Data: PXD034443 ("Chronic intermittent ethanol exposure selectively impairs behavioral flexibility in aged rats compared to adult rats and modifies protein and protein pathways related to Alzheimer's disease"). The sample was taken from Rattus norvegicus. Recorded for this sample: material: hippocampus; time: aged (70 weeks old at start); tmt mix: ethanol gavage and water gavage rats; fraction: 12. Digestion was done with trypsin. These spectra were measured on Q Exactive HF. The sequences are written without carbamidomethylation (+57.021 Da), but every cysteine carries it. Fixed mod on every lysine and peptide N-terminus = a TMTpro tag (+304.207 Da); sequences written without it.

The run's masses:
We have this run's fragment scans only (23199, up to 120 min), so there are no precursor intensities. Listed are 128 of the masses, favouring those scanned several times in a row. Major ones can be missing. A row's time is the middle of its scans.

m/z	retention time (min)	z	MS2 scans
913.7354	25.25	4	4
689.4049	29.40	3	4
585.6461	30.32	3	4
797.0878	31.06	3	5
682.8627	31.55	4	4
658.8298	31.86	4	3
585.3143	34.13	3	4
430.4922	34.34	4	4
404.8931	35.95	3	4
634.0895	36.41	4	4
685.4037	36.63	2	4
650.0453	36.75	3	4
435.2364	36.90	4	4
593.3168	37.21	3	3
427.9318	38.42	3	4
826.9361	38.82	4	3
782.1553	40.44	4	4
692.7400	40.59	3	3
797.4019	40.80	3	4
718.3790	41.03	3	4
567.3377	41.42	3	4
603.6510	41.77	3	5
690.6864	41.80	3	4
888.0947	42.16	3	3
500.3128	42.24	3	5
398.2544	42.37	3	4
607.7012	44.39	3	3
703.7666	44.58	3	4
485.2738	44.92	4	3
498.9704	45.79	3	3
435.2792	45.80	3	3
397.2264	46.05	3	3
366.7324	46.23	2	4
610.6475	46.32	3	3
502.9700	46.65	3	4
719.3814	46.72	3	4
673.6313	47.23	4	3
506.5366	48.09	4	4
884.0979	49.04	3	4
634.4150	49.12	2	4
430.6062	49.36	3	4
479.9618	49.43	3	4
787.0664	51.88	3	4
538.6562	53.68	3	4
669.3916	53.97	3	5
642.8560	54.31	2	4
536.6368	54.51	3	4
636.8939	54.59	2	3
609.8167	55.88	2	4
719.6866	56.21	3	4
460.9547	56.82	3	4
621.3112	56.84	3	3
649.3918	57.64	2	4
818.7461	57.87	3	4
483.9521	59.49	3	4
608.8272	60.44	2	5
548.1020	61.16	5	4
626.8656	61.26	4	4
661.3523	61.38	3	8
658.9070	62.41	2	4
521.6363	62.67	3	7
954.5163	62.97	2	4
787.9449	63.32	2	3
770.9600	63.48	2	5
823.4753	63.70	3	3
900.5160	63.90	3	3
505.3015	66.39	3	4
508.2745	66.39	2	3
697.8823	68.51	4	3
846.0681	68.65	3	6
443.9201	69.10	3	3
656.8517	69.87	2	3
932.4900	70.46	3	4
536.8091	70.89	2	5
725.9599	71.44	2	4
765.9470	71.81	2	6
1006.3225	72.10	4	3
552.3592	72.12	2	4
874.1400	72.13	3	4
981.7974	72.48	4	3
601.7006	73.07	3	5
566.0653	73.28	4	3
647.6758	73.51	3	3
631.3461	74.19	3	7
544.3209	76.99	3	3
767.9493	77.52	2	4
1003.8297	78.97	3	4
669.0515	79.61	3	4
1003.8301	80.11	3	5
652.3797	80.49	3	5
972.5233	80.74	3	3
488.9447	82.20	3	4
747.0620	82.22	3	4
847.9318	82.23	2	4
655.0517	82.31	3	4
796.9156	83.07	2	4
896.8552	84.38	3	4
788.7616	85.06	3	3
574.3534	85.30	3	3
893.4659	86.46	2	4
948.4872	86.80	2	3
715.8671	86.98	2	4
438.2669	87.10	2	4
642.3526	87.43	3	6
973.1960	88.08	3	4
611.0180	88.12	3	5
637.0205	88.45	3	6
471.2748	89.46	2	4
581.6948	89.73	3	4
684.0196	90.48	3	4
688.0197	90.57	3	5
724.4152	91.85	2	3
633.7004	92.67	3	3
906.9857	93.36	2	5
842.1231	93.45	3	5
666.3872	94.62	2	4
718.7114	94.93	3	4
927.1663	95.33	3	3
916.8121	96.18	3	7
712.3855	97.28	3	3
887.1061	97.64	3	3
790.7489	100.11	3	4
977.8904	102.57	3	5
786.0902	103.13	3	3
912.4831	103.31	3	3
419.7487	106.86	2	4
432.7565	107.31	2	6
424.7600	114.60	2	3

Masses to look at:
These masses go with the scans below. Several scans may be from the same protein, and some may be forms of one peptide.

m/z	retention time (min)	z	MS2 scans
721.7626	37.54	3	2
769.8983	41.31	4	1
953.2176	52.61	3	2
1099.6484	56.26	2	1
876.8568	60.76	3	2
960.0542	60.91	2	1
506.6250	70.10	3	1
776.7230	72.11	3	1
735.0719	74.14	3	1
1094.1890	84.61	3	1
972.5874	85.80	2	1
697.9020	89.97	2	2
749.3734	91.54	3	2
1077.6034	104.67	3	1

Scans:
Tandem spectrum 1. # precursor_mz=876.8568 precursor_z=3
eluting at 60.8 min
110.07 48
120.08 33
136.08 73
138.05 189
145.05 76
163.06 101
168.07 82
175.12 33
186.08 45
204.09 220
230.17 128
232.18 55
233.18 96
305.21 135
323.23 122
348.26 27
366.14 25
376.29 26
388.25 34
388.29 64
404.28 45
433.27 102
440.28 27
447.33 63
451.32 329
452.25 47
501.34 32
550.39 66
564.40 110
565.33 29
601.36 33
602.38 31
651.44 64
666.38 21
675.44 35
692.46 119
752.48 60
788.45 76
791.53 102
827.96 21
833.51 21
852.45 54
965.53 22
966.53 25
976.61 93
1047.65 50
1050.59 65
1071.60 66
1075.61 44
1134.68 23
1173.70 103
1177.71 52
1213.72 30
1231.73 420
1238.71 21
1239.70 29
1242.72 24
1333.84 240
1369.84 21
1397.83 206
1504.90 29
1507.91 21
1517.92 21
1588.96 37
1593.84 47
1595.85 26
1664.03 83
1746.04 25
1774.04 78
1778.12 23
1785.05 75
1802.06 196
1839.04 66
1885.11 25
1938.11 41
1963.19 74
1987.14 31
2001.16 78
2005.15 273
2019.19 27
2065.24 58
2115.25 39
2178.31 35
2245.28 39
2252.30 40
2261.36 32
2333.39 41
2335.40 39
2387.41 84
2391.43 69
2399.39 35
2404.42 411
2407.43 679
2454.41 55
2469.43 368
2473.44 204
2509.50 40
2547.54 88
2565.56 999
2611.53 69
Peak identities:
451.32	y1 +K
564.40	y2 +L
692.46	y3 +Q
791.53	y4 +V
976.61	y6 +GQ
1047.65	y7 +A
1134.68	y8 +S
1231.73	y9 +P
1664.03	y10 +K
1963.19	y13 +GEI
452.25	b1 +M[+15.9949]
565.33	b2 +I
666.38	b3 +T
852.45	b5 +GE
965.53	b6 +I
1397.83	b7 +K
675.44	y3-NH3
1213.72	y9-H2O
501.34	b2-CH4SO
602.38	b3-CH4SO
788.45	b5-CH4SO
1333.84	b7-CH4SO
1517.92	b9-CH4SO
1588.96	b10-CH4SO
1774.04	b12-CH4SO
2001.16	b14-CH4SO
1369.84	a7
305.21	tag ion
966.53	b6 M+1
ID: M[+15.9949]ITGEIKPSAGQVQLK
Probability correct: 0.99
Source protein: ATP-binding cassette, subfamily A (ABC1), member 8a (Abca8a, D3ZCF8)

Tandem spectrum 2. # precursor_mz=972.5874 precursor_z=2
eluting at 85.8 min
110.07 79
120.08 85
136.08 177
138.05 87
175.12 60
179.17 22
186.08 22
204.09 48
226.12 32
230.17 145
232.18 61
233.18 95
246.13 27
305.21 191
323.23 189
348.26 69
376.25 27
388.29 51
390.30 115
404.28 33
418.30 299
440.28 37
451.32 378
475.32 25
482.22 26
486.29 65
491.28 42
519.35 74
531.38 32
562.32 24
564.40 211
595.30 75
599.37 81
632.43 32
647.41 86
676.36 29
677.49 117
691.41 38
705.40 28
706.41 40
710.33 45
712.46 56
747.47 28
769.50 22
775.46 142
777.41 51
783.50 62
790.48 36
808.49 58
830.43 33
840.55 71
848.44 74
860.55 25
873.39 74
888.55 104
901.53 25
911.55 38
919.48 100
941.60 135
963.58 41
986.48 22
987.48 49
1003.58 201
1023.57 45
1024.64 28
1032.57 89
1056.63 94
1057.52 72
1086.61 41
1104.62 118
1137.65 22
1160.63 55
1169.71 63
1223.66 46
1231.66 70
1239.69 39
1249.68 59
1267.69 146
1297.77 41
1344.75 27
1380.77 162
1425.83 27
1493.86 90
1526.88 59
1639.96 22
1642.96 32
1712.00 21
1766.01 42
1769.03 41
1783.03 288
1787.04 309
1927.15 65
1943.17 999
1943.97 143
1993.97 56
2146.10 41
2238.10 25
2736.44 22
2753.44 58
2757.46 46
Peak identities:
451.32	y1 +K
564.40	y2 +L
677.49	y3 +I
840.55	y4 +Y
941.60	y5 +T
1056.63	y6 +D
1169.71	y7 +L
1297.77	y8 +Q
1425.83	y9 +Q
1526.88	y10 +T
418.30	b1 +L
519.35	b2 +T
647.41	b3 +Q
775.46	b4 +Q
888.55	b5 +L
1003.58	b6 +D
1104.62	b7 +T
1267.69	b8 +Y
1380.77	b9 +I
1493.86	b10 +L
1086.61	b7-H2O
1249.68	b8-H2O
390.30	a1
747.47	a4
860.55	a5
1239.69	a8
963.58	p-H2O++
136.08	imm. Y
305.21	tag ion
ID: LTQQLDTYILK
Probability correct: 0.99
Source protein: Kelch-like protein 22 (Klhl22, D3ZZC3)

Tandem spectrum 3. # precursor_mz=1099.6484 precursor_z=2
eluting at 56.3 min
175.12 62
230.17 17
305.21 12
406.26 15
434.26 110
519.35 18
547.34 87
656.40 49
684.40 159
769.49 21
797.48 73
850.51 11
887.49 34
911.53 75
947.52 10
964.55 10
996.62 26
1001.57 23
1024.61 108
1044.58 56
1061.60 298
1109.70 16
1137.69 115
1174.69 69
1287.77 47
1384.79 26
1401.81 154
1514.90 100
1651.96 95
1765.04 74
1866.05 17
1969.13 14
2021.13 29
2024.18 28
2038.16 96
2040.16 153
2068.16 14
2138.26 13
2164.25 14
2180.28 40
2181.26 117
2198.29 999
Peak identities:
175.12	y1 +R
850.51	y4 +KQD
964.55	y5 +N
1061.60	y6 +P
1174.69	y7 +I
1287.77	y8 +L
1401.81	y9 +N
1514.90	y10 +I
1651.96	y11 +H
1765.04	y12 +L
434.26	b1 +E
547.34	b2 +L
684.40	b3 +H
797.48	b4 +I
911.53	b5 +N
1024.61	b6 +L
1137.69	b7 +I
2024.18	b12
947.52	y5-NH3
1044.58	y6-NH3
1384.79	y9-NH3
406.26	a1
519.35	a2
656.40	a3
769.49	a4
996.62	a6
1109.70	a7
2198.29	p
887.49	internal PNKQD
305.21	tag ion
ID: ELHINLIPNKQDR
Probability correct: 0.99
Source protein: Heat shock protein HSP 90-alpha (Hsp90aa1, P82995)

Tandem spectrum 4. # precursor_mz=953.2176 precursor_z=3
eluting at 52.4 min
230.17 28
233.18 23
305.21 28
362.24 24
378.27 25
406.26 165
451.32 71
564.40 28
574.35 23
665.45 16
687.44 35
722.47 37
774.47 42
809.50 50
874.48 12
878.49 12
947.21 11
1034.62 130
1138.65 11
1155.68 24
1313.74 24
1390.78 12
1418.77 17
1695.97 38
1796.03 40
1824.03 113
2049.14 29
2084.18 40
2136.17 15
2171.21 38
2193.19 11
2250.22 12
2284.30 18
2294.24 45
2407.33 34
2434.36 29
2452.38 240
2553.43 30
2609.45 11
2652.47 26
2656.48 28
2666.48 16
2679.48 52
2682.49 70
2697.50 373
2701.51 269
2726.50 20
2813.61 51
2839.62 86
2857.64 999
Peak identities:
451.32	y1 +K
564.40	y2 +L
665.45	y3 +T
722.47	y4 +G
809.50	y5 +S
1034.62	y7 +PQ
2084.18	y16
2171.21	y17 +S
2284.30	y18 +L
2452.38	y20 +PA
406.26	b1 +T
574.35	b3 +PA
687.44	b4 +L
774.47	b5 +S
1155.68	b8 +PQR
1695.97	b13
1824.03	b14 +Q
2049.14	b16 +PQ
2136.17	b17 +S
2193.19	b18 +G
2294.24	b19 +T
2407.33	b20 +L
2434.36	y20-H2O
1138.65	b8-NH3
378.27	a1
1796.03	a14
947.21	p-H2O+++
2857.64	p
305.21	tag ion
ID: TPALSPQRPLTTQQPQSGTLK
Probability correct: 0.99
Source protein: Synapsin-2 (Syn2, Q63537)

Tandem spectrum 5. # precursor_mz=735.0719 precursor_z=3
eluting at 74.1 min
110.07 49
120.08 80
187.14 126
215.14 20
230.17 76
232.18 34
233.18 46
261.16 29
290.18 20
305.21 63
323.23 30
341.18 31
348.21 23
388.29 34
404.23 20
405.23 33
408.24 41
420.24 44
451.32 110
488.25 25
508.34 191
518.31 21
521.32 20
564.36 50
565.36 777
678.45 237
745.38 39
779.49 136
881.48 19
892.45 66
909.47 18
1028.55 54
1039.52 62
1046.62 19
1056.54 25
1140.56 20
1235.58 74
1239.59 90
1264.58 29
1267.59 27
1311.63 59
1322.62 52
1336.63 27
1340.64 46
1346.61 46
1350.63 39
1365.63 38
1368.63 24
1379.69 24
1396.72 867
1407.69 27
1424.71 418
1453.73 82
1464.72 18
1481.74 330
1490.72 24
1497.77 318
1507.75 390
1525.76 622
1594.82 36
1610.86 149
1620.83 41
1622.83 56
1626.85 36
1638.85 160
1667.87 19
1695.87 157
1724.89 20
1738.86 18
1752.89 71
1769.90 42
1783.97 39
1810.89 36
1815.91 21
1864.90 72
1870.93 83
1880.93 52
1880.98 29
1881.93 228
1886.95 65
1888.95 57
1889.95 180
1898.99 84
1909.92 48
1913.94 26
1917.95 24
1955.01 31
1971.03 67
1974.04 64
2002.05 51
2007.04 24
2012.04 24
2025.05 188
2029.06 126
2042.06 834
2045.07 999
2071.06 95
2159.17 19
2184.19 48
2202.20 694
Peak identities:
451.32	y1 +K
508.34	y2 +G
565.36	y3 +G
678.45	y4 +L
779.49	y5 +T
1046.62	y8 +N[-17.0265]GL
1783.97	y14
420.24	b1 +D
909.47	b5
1056.54	b6 +F
1311.63	b9 +TN[-17.0265]G
1424.71	b10 +L
1525.76	b11 +T
1638.85	b12 +L
1695.87	b13 +G
1752.89	b14 +G
745.38	b4-NH3
892.45	b5-NH3
1039.52	b6-NH3
1140.56	b7-NH3
1407.69	b10-NH3
1507.75	b11-H2O
1620.83	b12-H2O
881.48	a5
1028.55	a6
1396.72	a10
1497.77	a11
1610.86	a12
1667.87	a13
1724.89	a14
120.08	imm. F
305.21	tag ion
ID: DREGFFTN[-17.0265]GLTLGGK
Probability correct: 0.70
Not ruled out: something else - 0.30
Source protein: Profilin-2 (Pfn2, Q9EPC6), if the peptide is right

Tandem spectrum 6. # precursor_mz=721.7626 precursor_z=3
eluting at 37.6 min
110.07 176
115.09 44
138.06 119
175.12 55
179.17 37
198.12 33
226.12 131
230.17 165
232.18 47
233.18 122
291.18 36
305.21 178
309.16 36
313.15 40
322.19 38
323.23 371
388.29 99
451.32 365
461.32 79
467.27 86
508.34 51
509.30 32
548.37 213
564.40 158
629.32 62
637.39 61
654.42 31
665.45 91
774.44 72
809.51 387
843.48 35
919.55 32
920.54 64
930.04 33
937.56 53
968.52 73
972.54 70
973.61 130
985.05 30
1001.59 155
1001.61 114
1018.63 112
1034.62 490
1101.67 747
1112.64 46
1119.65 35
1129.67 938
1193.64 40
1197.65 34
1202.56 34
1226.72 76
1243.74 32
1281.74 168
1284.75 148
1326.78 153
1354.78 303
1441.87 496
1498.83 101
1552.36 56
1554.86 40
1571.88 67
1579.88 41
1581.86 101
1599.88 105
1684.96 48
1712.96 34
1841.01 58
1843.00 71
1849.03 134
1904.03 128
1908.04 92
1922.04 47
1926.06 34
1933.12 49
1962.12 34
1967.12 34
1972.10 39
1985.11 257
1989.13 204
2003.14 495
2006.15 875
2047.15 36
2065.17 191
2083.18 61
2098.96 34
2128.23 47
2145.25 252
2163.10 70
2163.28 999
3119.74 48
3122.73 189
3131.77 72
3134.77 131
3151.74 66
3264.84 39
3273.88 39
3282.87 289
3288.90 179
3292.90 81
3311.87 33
Relative to scan 4, the neutral mass is about 694.36 Da lighter. The peaks in common include scan 4's y1, y2, y3, y5 and y7. Shifted by that mass: that scan's b8 to 461.32 (b1 here), b13 to 1001.61 (b6 here), b14 to 1129.67 (b7 here), b16 to 1354.78 (b9 here), b18 to 1498.83 (b11 here).
Peak identities:
451.32	y1 +K
564.40	y2 +L
665.45	y3 +T
809.51	y5 +SG
937.56	y6 +Q
1034.62	y7 +P
461.32	b1 +R
1001.61	b6
1129.67	b7 +Q
1226.72	b8 +P
1354.78	b9 +Q
1498.83	b11 +SG
1599.88	b12 +T
1712.96	b13 +L
919.55	y6-H2O
920.54	y6-NH3
509.30	y7-NH3++
1684.96	y13-H2O
843.48	y13-NH3++
654.42	b3-NH3
1112.64	b7-NH3
1581.86	b12-H2O
973.61	a6
1101.67	a7
1326.78	a9
1571.88	a12
2163.28	p
313.15	internal PQS
305.21	tag ion
ID: RPLTTQQPQSGTLK
Probability correct: 0.99
Source protein: Synapsin-2 (Syn2, Q63537)

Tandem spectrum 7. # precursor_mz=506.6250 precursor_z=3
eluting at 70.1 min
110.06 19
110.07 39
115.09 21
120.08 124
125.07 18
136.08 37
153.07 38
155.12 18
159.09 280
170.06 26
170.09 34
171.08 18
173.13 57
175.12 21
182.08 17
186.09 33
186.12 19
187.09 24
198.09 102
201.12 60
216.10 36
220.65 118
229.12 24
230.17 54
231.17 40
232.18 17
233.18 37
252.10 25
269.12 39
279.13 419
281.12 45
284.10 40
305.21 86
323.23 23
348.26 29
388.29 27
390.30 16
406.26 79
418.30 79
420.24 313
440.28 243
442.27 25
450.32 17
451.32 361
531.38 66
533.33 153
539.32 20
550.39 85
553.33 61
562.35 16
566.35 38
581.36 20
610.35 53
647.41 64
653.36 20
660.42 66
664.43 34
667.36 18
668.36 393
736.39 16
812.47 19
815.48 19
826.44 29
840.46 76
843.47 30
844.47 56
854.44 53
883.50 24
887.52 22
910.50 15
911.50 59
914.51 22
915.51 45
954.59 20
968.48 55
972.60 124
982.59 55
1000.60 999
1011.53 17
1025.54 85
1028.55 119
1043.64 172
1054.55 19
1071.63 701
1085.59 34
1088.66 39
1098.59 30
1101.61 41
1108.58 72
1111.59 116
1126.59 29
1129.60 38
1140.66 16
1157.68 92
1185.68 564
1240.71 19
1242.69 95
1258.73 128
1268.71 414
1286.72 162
Peak identities:
451.32	y1 +K
550.39	y2 +V
664.43	y3 +N
406.26	b1 +T
553.33	b2 +F
668.36	b3 +D
854.44	b4 +W
968.48	b5 +N
647.41	y3-NH3
826.44	a4
120.08	imm. F
159.09	imm. W
305.21	tag ion
ID: TFDWNVK
Probability correct: 0.99
Source protein: Signal peptidase complex subunit 3 (Spcs3, Q568Z4)

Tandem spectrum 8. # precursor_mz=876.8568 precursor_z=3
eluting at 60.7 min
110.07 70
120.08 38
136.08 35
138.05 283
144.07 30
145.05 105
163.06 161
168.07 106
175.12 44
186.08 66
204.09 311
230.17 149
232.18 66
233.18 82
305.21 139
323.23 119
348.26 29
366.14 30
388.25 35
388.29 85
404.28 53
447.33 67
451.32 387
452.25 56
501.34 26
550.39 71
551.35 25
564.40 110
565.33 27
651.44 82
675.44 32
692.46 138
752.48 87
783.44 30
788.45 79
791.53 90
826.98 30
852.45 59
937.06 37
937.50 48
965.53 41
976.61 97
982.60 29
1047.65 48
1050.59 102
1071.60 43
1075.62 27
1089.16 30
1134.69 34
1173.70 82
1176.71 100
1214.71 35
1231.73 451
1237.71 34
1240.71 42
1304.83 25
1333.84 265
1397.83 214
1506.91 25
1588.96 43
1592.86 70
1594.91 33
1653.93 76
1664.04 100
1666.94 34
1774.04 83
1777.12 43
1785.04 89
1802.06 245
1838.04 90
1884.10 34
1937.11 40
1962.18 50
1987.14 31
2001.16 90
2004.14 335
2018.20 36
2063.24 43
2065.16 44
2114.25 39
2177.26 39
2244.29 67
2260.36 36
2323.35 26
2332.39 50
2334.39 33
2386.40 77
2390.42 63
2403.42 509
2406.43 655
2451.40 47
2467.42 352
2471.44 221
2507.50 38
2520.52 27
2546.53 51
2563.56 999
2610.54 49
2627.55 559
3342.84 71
The same precursor as scan 1 and at about the same time. The peaks in common include scan 1's y2, y3, y4, y6, y7, y8, y9 and y10.
Peak identities:
451.32	y1 +K
564.40	y2 +L
692.46	y3 +Q
791.53	y4 +V
976.61	y6 +GQ
1047.65	y7 +A
1134.69	y8 +S
1231.73	y9 +P
1664.04	y10 +K
1777.12	y11 +I
1089.16	y15++
452.25	b1 +M[+15.9949]
565.33	b2 +I
852.45	b5 +TGE
965.53	b6 +I
1397.83	b7 +K
826.98	b10++ +PSA
1838.04	b12 +GQ
1937.11	b13 +V
2065.16	b14 +Q
675.44	y3-NH3
1214.71	y9-NH3
501.34	b2-CH4SO
788.45	b5-CH4SO
1333.84	b7-CH4SO
1588.96	b10-CH4SO
1774.04	b12-CH4SO
2001.16	b14-CH4SO
2114.25	b15-CH4SO
305.21	tag ion
ID: M[+15.9949]ITGEIKPSAGQVQLK
Probability correct: 0.99
Source protein: ATP-binding cassette, subfamily A (ABC1), member 8a (Abca8a, D3ZCF8)

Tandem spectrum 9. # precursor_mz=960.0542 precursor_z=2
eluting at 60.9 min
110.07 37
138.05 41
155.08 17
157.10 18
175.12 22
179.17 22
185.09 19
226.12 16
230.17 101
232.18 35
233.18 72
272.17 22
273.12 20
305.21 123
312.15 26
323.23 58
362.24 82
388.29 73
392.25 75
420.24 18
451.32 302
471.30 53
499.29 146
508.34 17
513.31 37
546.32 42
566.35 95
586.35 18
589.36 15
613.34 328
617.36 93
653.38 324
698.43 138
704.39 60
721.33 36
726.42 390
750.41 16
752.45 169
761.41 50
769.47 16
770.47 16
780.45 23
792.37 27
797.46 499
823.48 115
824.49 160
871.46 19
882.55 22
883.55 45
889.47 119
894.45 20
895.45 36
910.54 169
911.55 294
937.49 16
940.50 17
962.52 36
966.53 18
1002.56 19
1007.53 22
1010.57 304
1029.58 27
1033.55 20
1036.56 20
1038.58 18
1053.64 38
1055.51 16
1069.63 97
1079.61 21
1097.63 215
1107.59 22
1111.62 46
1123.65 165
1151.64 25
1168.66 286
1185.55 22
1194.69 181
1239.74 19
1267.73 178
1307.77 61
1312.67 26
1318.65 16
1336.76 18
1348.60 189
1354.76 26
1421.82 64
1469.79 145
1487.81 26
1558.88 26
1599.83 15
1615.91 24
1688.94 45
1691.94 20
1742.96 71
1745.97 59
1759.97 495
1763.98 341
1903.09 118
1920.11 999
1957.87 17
Peak identities:
451.32	y1 +K
566.35	y2 +D
653.38	y3 +S
752.45	y4 +V
823.48	y5 +A
362.24	b1 +G
499.29	b2 +H
613.34	b3 +N
726.42	b4 +I
797.46	b5 +A
910.54	b6 +L
471.30	a2
698.43	a4
769.47	a5
882.55	a6
110.07	imm. H
305.21	tag ion
ID: GHNIALWAVSDK
Probability correct: 0.99
Source protein: Tectonin beta-propeller repeat-containing protein 1 (Tecpr1, Q3ZBA0)

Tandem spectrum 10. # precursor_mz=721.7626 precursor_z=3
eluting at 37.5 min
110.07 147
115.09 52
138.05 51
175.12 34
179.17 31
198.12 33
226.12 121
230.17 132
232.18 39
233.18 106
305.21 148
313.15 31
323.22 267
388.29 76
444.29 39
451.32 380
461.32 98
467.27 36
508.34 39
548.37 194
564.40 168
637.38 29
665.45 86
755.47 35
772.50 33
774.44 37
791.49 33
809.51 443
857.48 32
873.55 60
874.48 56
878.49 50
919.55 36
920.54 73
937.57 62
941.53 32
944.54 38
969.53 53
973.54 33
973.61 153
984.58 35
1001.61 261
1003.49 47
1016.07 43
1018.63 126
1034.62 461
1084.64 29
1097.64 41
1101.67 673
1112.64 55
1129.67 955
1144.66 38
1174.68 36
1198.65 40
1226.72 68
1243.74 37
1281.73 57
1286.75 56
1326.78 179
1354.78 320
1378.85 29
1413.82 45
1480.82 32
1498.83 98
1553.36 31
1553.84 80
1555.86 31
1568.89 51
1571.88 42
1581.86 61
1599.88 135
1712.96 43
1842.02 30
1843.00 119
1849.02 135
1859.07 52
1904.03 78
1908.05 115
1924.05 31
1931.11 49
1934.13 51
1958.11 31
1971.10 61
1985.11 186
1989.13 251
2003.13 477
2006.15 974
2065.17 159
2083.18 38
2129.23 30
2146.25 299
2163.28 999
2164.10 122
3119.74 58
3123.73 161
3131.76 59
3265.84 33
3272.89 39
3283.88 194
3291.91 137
The same precursor as scan 6 and at about the same time. Recurring here: that scan's b12, b13, y1, y2, y3, y5, y6 and y7.
Peak identities:
451.32	y1 +K
564.40	y2 +L
665.45	y3 +T
809.51	y5 +SG
937.57	y6 +Q
1034.62	y7 +P
461.32	b1 +R
772.50	b4 +PLT
873.55	b5 +T
1001.61	b6 +Q
1129.67	b7 +Q
1226.72	b8 +P
1354.78	b9 +Q
1498.83	b11 +SG
1599.88	b12 +T
1712.96	b13 +L
791.49	y5-H2O
919.55	y6-H2O
920.54	y6-NH3
1144.66	y8-H2O
755.47	b4-NH3
984.58	b6-NH3
1112.64	b7-NH3
1480.82	b11-H2O
1581.86	b12-H2O
973.61	a6
1101.67	a7
1326.78	a9
1571.88	a12
2163.28	p
313.15	internal PQS
305.21	tag ion
ID: RPLTTQQPQSGTLK
Probability correct: 0.99
Source protein: Synapsin-2 (Syn2, Q63537)

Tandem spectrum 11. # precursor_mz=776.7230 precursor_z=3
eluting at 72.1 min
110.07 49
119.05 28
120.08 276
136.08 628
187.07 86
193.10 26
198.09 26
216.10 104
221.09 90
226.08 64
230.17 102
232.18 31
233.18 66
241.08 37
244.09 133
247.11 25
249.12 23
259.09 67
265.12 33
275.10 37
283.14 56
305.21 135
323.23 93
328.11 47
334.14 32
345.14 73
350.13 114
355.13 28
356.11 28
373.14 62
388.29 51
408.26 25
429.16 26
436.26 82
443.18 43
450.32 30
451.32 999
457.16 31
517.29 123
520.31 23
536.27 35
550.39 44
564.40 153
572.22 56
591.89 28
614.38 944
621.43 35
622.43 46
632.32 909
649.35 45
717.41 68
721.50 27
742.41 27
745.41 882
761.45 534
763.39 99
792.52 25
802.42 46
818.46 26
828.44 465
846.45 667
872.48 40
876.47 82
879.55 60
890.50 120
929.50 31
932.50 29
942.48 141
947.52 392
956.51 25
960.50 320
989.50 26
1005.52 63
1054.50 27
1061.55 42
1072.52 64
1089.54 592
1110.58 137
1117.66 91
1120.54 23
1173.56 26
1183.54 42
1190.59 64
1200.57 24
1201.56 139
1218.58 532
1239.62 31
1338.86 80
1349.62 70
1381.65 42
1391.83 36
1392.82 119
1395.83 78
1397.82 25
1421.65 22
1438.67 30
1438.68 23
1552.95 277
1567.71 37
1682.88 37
Peak identities:
451.32	y1 +K
614.38	y2 +Y
761.45	y3 +F
890.50	y4 +E
947.52	y5 +G
1110.58	y6 +Y
1239.62	y7 +E
517.29	b2 +PD
632.32	b3 +D
745.41	b4 +I
846.45	b5 +T
960.50	b6 +N
1089.54	b7 +E
1218.58	b8 +E
1381.65	b9 +Y
1438.67	b10 +G
1567.71	b11 +E
872.48	y4-H2O
929.50	y5-H2O
828.44	b5-H2O
942.48	b6-H2O
1072.52	b7-NH3
1200.57	b8-H2O
1201.56	b8-NH3
1421.65	b10-NH3
717.41	a4
818.46	a5
932.50	a6
1061.55	a7
1190.59	a8
187.07	internal GE
193.10	internal YG-CO
198.09	internal TN-H2O
216.10	internal TN
221.09	internal YG
226.08	internal NE-H2O
241.08	internal EE-H2O
244.09	internal NE
259.09	internal EE
334.14	internal GEF
345.14	internal TNE
350.13	internal EYG
355.13	internal NEE-H2O
373.14	internal NEE
120.08	imm. F
136.08	imm. Y
305.21	tag ion
ID: PDDITNEEYGEFYK
Probability correct: 0.99
Source protein: Heat shock protein HSP 90-alpha (Hsp90aa1, P82995)

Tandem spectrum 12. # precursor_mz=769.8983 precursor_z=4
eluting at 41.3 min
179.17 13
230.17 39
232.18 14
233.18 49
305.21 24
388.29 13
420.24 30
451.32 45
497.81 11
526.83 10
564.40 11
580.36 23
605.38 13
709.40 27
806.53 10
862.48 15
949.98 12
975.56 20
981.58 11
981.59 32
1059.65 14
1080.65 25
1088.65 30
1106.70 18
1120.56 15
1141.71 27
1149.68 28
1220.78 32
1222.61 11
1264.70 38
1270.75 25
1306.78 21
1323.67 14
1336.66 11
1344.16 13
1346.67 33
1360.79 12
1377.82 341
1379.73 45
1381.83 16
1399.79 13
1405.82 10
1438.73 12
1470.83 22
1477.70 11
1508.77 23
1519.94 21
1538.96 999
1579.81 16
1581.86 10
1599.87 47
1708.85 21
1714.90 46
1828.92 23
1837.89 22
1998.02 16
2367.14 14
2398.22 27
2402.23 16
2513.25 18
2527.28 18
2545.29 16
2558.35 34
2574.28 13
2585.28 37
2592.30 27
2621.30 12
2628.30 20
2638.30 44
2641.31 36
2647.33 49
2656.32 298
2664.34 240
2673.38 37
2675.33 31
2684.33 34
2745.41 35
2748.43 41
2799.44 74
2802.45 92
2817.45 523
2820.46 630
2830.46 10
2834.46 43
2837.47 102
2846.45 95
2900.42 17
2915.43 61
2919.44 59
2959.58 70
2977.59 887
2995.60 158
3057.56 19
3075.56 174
Peak identities:
451.32	y1 +K
580.36	y2 +E
709.40	y3 +E
1141.71	y4 +K
1270.75	y5 +E
1399.79	y6 +E
1470.83	y7 +A
1599.87	y8 +E
1714.90	y9 +D
420.24	b1 +D
981.59	b3 +KE
1080.65	b4 +V
1477.70	b7 +S[+79.9663]DD
1581.86	y8-H2O
949.98	y11-H3PO4++
1998.02	y12-H3PO4
1149.68	b5-H3PO4
1264.70	b6-H3PO4
1379.73	b7-H3PO4
1508.77	b8-H3PO4
1579.81	b9-H3PO4
1708.85	b10-H3PO4
1837.89	b11-H3PO4
305.21	tag ion
ID: DKEVS[+79.9663]DDEAEEKEEK
Probability correct: 0.90
Source protein: Heat shock protein HSP 90-alpha (Hsp90aa1, P82995)

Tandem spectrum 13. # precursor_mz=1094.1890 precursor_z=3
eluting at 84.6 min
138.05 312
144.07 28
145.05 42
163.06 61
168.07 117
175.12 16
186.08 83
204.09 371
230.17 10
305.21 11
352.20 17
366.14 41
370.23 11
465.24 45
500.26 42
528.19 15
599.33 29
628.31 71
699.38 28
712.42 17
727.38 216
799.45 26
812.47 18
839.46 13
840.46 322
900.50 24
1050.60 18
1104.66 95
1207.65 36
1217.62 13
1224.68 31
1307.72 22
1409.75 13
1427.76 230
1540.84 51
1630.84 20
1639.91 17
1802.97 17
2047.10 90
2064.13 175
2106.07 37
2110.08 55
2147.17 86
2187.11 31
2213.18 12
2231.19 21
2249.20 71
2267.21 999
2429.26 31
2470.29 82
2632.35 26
Peak identities:
175.12	y1 +R
500.26	y4 +MPP
599.33	y5 +V
712.42	y6 +I
799.45	y7 +S
900.50	y8 +T
1224.68	y11 +PLN
465.24	b1 +C
628.31	b2 +Y
727.38	b3 +V
840.46	b4 +I
1050.60	b6 +PL
352.20	y3-NH3
1207.65	y11-NH3
699.38	a3
812.47	a4
138.05	HexNAc fragment
144.07	HexNAc fragment
168.07	HexNAc-2H2O
186.08	HexNAc-H2O
204.09	HexNAc
366.14	HexHexNAc
528.19	Hex2HexNAc
2064.13	Y0
2267.21	Y1
2470.29	Y2
2632.35	Y3
305.21	tag ion
ID: CYVIPLN[+1216.4229]TSIVMPPR
Probability correct: 0.90
Source protein: Integral membrane protein 2B (Itm2b, Q5XIE8)

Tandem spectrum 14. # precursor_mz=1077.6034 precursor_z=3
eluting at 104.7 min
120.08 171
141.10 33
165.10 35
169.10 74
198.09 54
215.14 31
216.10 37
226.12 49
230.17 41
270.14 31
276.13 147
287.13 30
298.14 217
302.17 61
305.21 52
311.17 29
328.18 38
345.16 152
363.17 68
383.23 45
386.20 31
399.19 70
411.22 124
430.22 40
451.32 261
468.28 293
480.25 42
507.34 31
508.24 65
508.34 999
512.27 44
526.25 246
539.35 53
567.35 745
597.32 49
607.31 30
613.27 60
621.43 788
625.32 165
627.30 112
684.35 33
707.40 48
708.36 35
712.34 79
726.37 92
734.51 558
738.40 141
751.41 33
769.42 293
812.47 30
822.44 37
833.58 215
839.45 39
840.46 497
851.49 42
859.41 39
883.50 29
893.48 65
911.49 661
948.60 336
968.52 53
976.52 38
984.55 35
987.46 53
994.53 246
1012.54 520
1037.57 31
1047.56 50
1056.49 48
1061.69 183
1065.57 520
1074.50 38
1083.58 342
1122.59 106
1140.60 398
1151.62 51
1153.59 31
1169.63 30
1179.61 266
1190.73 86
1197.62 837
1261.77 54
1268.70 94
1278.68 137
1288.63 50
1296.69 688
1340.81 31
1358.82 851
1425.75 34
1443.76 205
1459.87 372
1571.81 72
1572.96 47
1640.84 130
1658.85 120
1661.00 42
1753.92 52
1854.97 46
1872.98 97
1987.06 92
Peak identities:
451.32	y1 +K
508.34	y2 +G
621.43	y3 +I
734.51	y4 +I
833.58	y5 +V
948.60	y6 +D
1061.69	y7 +I
1190.73	y8 +E
1261.77	y9 +A
1358.82	y10 +P
1459.87	y11 +T
1572.96	y12 +I
468.28	b1 +Y
567.35	b2 +V
769.42	b3 +W[+15.9949]
840.46	b4 +A
911.49	b5 +A
1012.54	b6 +T
1083.58	b7 +A
1140.60	b8 +G
1197.62	b9 +G
1296.69	b10 +V
1443.76	b11 +F
1571.81	b12 +Q
1658.85	b13 +S
1872.98	b15 +IT
1340.81	y10-H2O
751.41	b3-H2O
822.44	b4-H2O
893.48	b5-H2O
994.53	b6-H2O
1065.57	b7-H2O
1122.59	b8-H2O
1179.61	b9-H2O
1278.68	b10-H2O
1425.75	b11-H2O
1640.84	b13-H2O
1753.92	b14-H2O
1854.97	b15-H2O
539.35	a2
812.47	a4
883.50	a5
984.55	a6
1169.63	a9
1268.70	a10
141.10	internal PA-CO
169.10	internal PA
198.09	internal QS-H2O
215.14	internal IT
216.10	internal QS
270.14	internal TPA
276.13	internal FQ
287.13	internal TAGG
298.14	internal PAE
302.17	internal SIT
328.18	internal IDV
345.16	internal W[+15.9949]AA
363.17	internal FQS
383.23	internal ITPA
399.19	internal TPAE
411.22	internal PAEI
526.25	internal PAEID
625.32	internal PAEIDV
120.08	imm. F
305.21	tag ion
ID: YVW[+15.9949]AATAGGVFQSITPAEIDVIIGK
Probability correct: 0.90
Source protein: Profilin-2 (Pfn2, Q9EPC6)

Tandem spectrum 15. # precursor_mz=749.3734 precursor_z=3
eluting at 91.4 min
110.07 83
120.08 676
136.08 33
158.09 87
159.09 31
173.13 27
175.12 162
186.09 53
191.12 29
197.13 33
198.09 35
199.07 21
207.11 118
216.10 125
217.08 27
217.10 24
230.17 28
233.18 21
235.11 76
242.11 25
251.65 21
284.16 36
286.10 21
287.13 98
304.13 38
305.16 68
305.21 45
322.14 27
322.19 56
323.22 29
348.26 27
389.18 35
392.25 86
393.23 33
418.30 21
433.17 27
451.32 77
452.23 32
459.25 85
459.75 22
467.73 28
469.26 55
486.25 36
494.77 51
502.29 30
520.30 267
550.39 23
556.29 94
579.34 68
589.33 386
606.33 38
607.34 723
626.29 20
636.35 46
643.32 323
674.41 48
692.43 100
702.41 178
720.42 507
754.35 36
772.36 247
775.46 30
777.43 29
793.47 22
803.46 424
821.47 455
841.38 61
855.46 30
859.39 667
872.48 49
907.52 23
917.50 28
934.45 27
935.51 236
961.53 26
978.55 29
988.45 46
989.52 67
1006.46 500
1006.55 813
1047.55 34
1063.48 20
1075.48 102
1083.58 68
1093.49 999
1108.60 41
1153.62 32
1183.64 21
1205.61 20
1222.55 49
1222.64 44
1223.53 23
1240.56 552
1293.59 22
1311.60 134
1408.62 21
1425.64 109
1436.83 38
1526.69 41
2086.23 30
Peak identities:
175.12	y1 +R
322.19	y2 +F
469.26	y3 +F
556.29	y4 +S
643.32	y5 +S
772.36	y6 +E
859.39	y7 +S
1006.46	y8 +F
1093.49	y9 +S
1240.56	y10 +F
1311.60	y11 +A
1425.64	y12 +N
1526.69	y13 +T
392.25	b1 +S
520.30	b2 +Q
607.34	b3 +S
720.42	b4 +L
821.47	b5 +T
935.51	b6 +N
1006.55	b7 +A
1153.62	b8 +F
158.09	y1-NH3
305.16	y2-NH3
452.23	y3-NH3
626.29	y5-NH3
754.35	y6-H2O
841.38	y7-H2O
988.45	y8-H2O
1075.48	y9-H2O
1222.55	y10-H2O
1223.53	y10-NH3
1293.59	y11-H2O
1408.62	y12-NH3
502.29	b2-H2O
589.33	b3-H2O
702.41	b4-H2O
803.46	b5-H2O
917.50	b6-H2O
989.52	b7-NH3
1222.64	b9-H2O
579.34	a3
692.43	a4
793.47	a5
907.52	a6
978.55	a7
186.09	internal NA
198.09	internal QS-H2O
199.07	internal SE-H2O
207.11	internal FS-CO
216.10	internal QS
217.08	internal SE
217.10	internal FS-H2O
235.11	internal FS
287.13	internal TNA
304.13	internal SFS-H2O
322.14	internal SFS
120.08	imm. F
305.21	tag ion
ID: SQSLTNAFSFSESSFFR
Probability correct: 0.99
Source protein: Synapsin-2 (Syn2, Q63537)

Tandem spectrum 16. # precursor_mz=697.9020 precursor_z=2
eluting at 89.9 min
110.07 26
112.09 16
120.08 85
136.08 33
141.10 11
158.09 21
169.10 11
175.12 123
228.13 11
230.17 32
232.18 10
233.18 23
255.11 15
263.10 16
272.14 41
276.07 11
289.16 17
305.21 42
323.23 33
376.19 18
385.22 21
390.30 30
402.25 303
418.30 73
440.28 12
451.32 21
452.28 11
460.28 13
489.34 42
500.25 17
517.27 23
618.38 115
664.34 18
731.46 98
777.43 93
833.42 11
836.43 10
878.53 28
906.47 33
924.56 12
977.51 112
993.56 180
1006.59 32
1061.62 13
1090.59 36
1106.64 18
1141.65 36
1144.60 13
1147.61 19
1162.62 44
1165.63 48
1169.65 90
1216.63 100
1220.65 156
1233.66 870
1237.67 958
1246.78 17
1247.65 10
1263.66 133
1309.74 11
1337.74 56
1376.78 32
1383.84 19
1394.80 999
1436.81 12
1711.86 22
Peak identities:
175.12	y1 +R
289.16	y2 +N
402.25	y3 +L
517.27	y4 +D
664.34	y5 +F
777.43	y6 +L
906.47	y7 +E
977.51	y8 +A
418.30	b1 +L
489.34	b2 +A
618.38	b3 +E
731.46	b4 +L
878.53	b5 +F
993.56	b6 +D
1106.64	b7 +L
158.09	y1-NH3
272.14	y2-NH3
385.22	y3-NH3
500.25	y4-NH3
390.30	a1
1394.80	p
376.19	internal LFD
112.09	imm. R-NH3
120.08	imm. F
305.21	tag ion
ID: LAELFDLNR
Probability correct: 0.99
Source protein: Kelch-like protein 22 (Klhl22, D3ZZC3)

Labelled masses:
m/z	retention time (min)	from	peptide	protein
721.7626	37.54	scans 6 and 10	RPLTTQQPQSGTLK	Syn2
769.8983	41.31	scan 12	DKEVS[+79.9663]DDEAEEKEEK	Hsp90aa1
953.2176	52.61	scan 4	TPALSPQRPLTTQQPQSGTLK	Syn2
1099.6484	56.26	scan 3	ELHINLIPNKQDR	Hsp90aa1
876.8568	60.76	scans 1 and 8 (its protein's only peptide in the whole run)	M[+15.9949]ITGEIKPSAGQVQLK	Abca8a (rests on one peptide)
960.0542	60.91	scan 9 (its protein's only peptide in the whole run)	GHNIALWAVSDK	Tecpr1 (rests on one peptide)
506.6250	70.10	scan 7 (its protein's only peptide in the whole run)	TFDWNVK	Spcs3 (rests on one peptide)
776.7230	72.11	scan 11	PDDITNEEYGEFYK	Hsp90aa1
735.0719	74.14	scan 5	DREGFFTN[-17.0265]GLTLGGK (uncertain)	Pfn2, if the peptide is right
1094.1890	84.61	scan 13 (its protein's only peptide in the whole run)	CYVIPLN[+1216.4229]TSIVMPPR	Itm2b (rests on one peptide)
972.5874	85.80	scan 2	LTQQLDTYILK	Klhl22
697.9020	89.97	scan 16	LAELFDLNR	Klhl22
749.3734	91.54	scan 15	SQSLTNAFSFSESSFFR	Syn2
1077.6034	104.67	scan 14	YVW[+15.9949]AATAGGVFQSITPAEIDVIIGK	Pfn2

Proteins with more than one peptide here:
- Scans 2 and 16: 2 peptides of Kelch-like protein 22 (Klhl22, D3ZZC3). These scans cover residues 158-177 of its 634 residues.
- Scans 3, 11 and 12: 3 peptides of Heat shock protein HSP 90-alpha (Hsp90aa1, P82995). These scans cover residues 75-87, 227-241 and 302-315 of its 733 residues.
- Scans 4, 6, 10 and 15: 3 peptides of Synapsin-2 (Syn2, Q63537). These scans cover residues 422-442 and 544-560 of its 586 residues.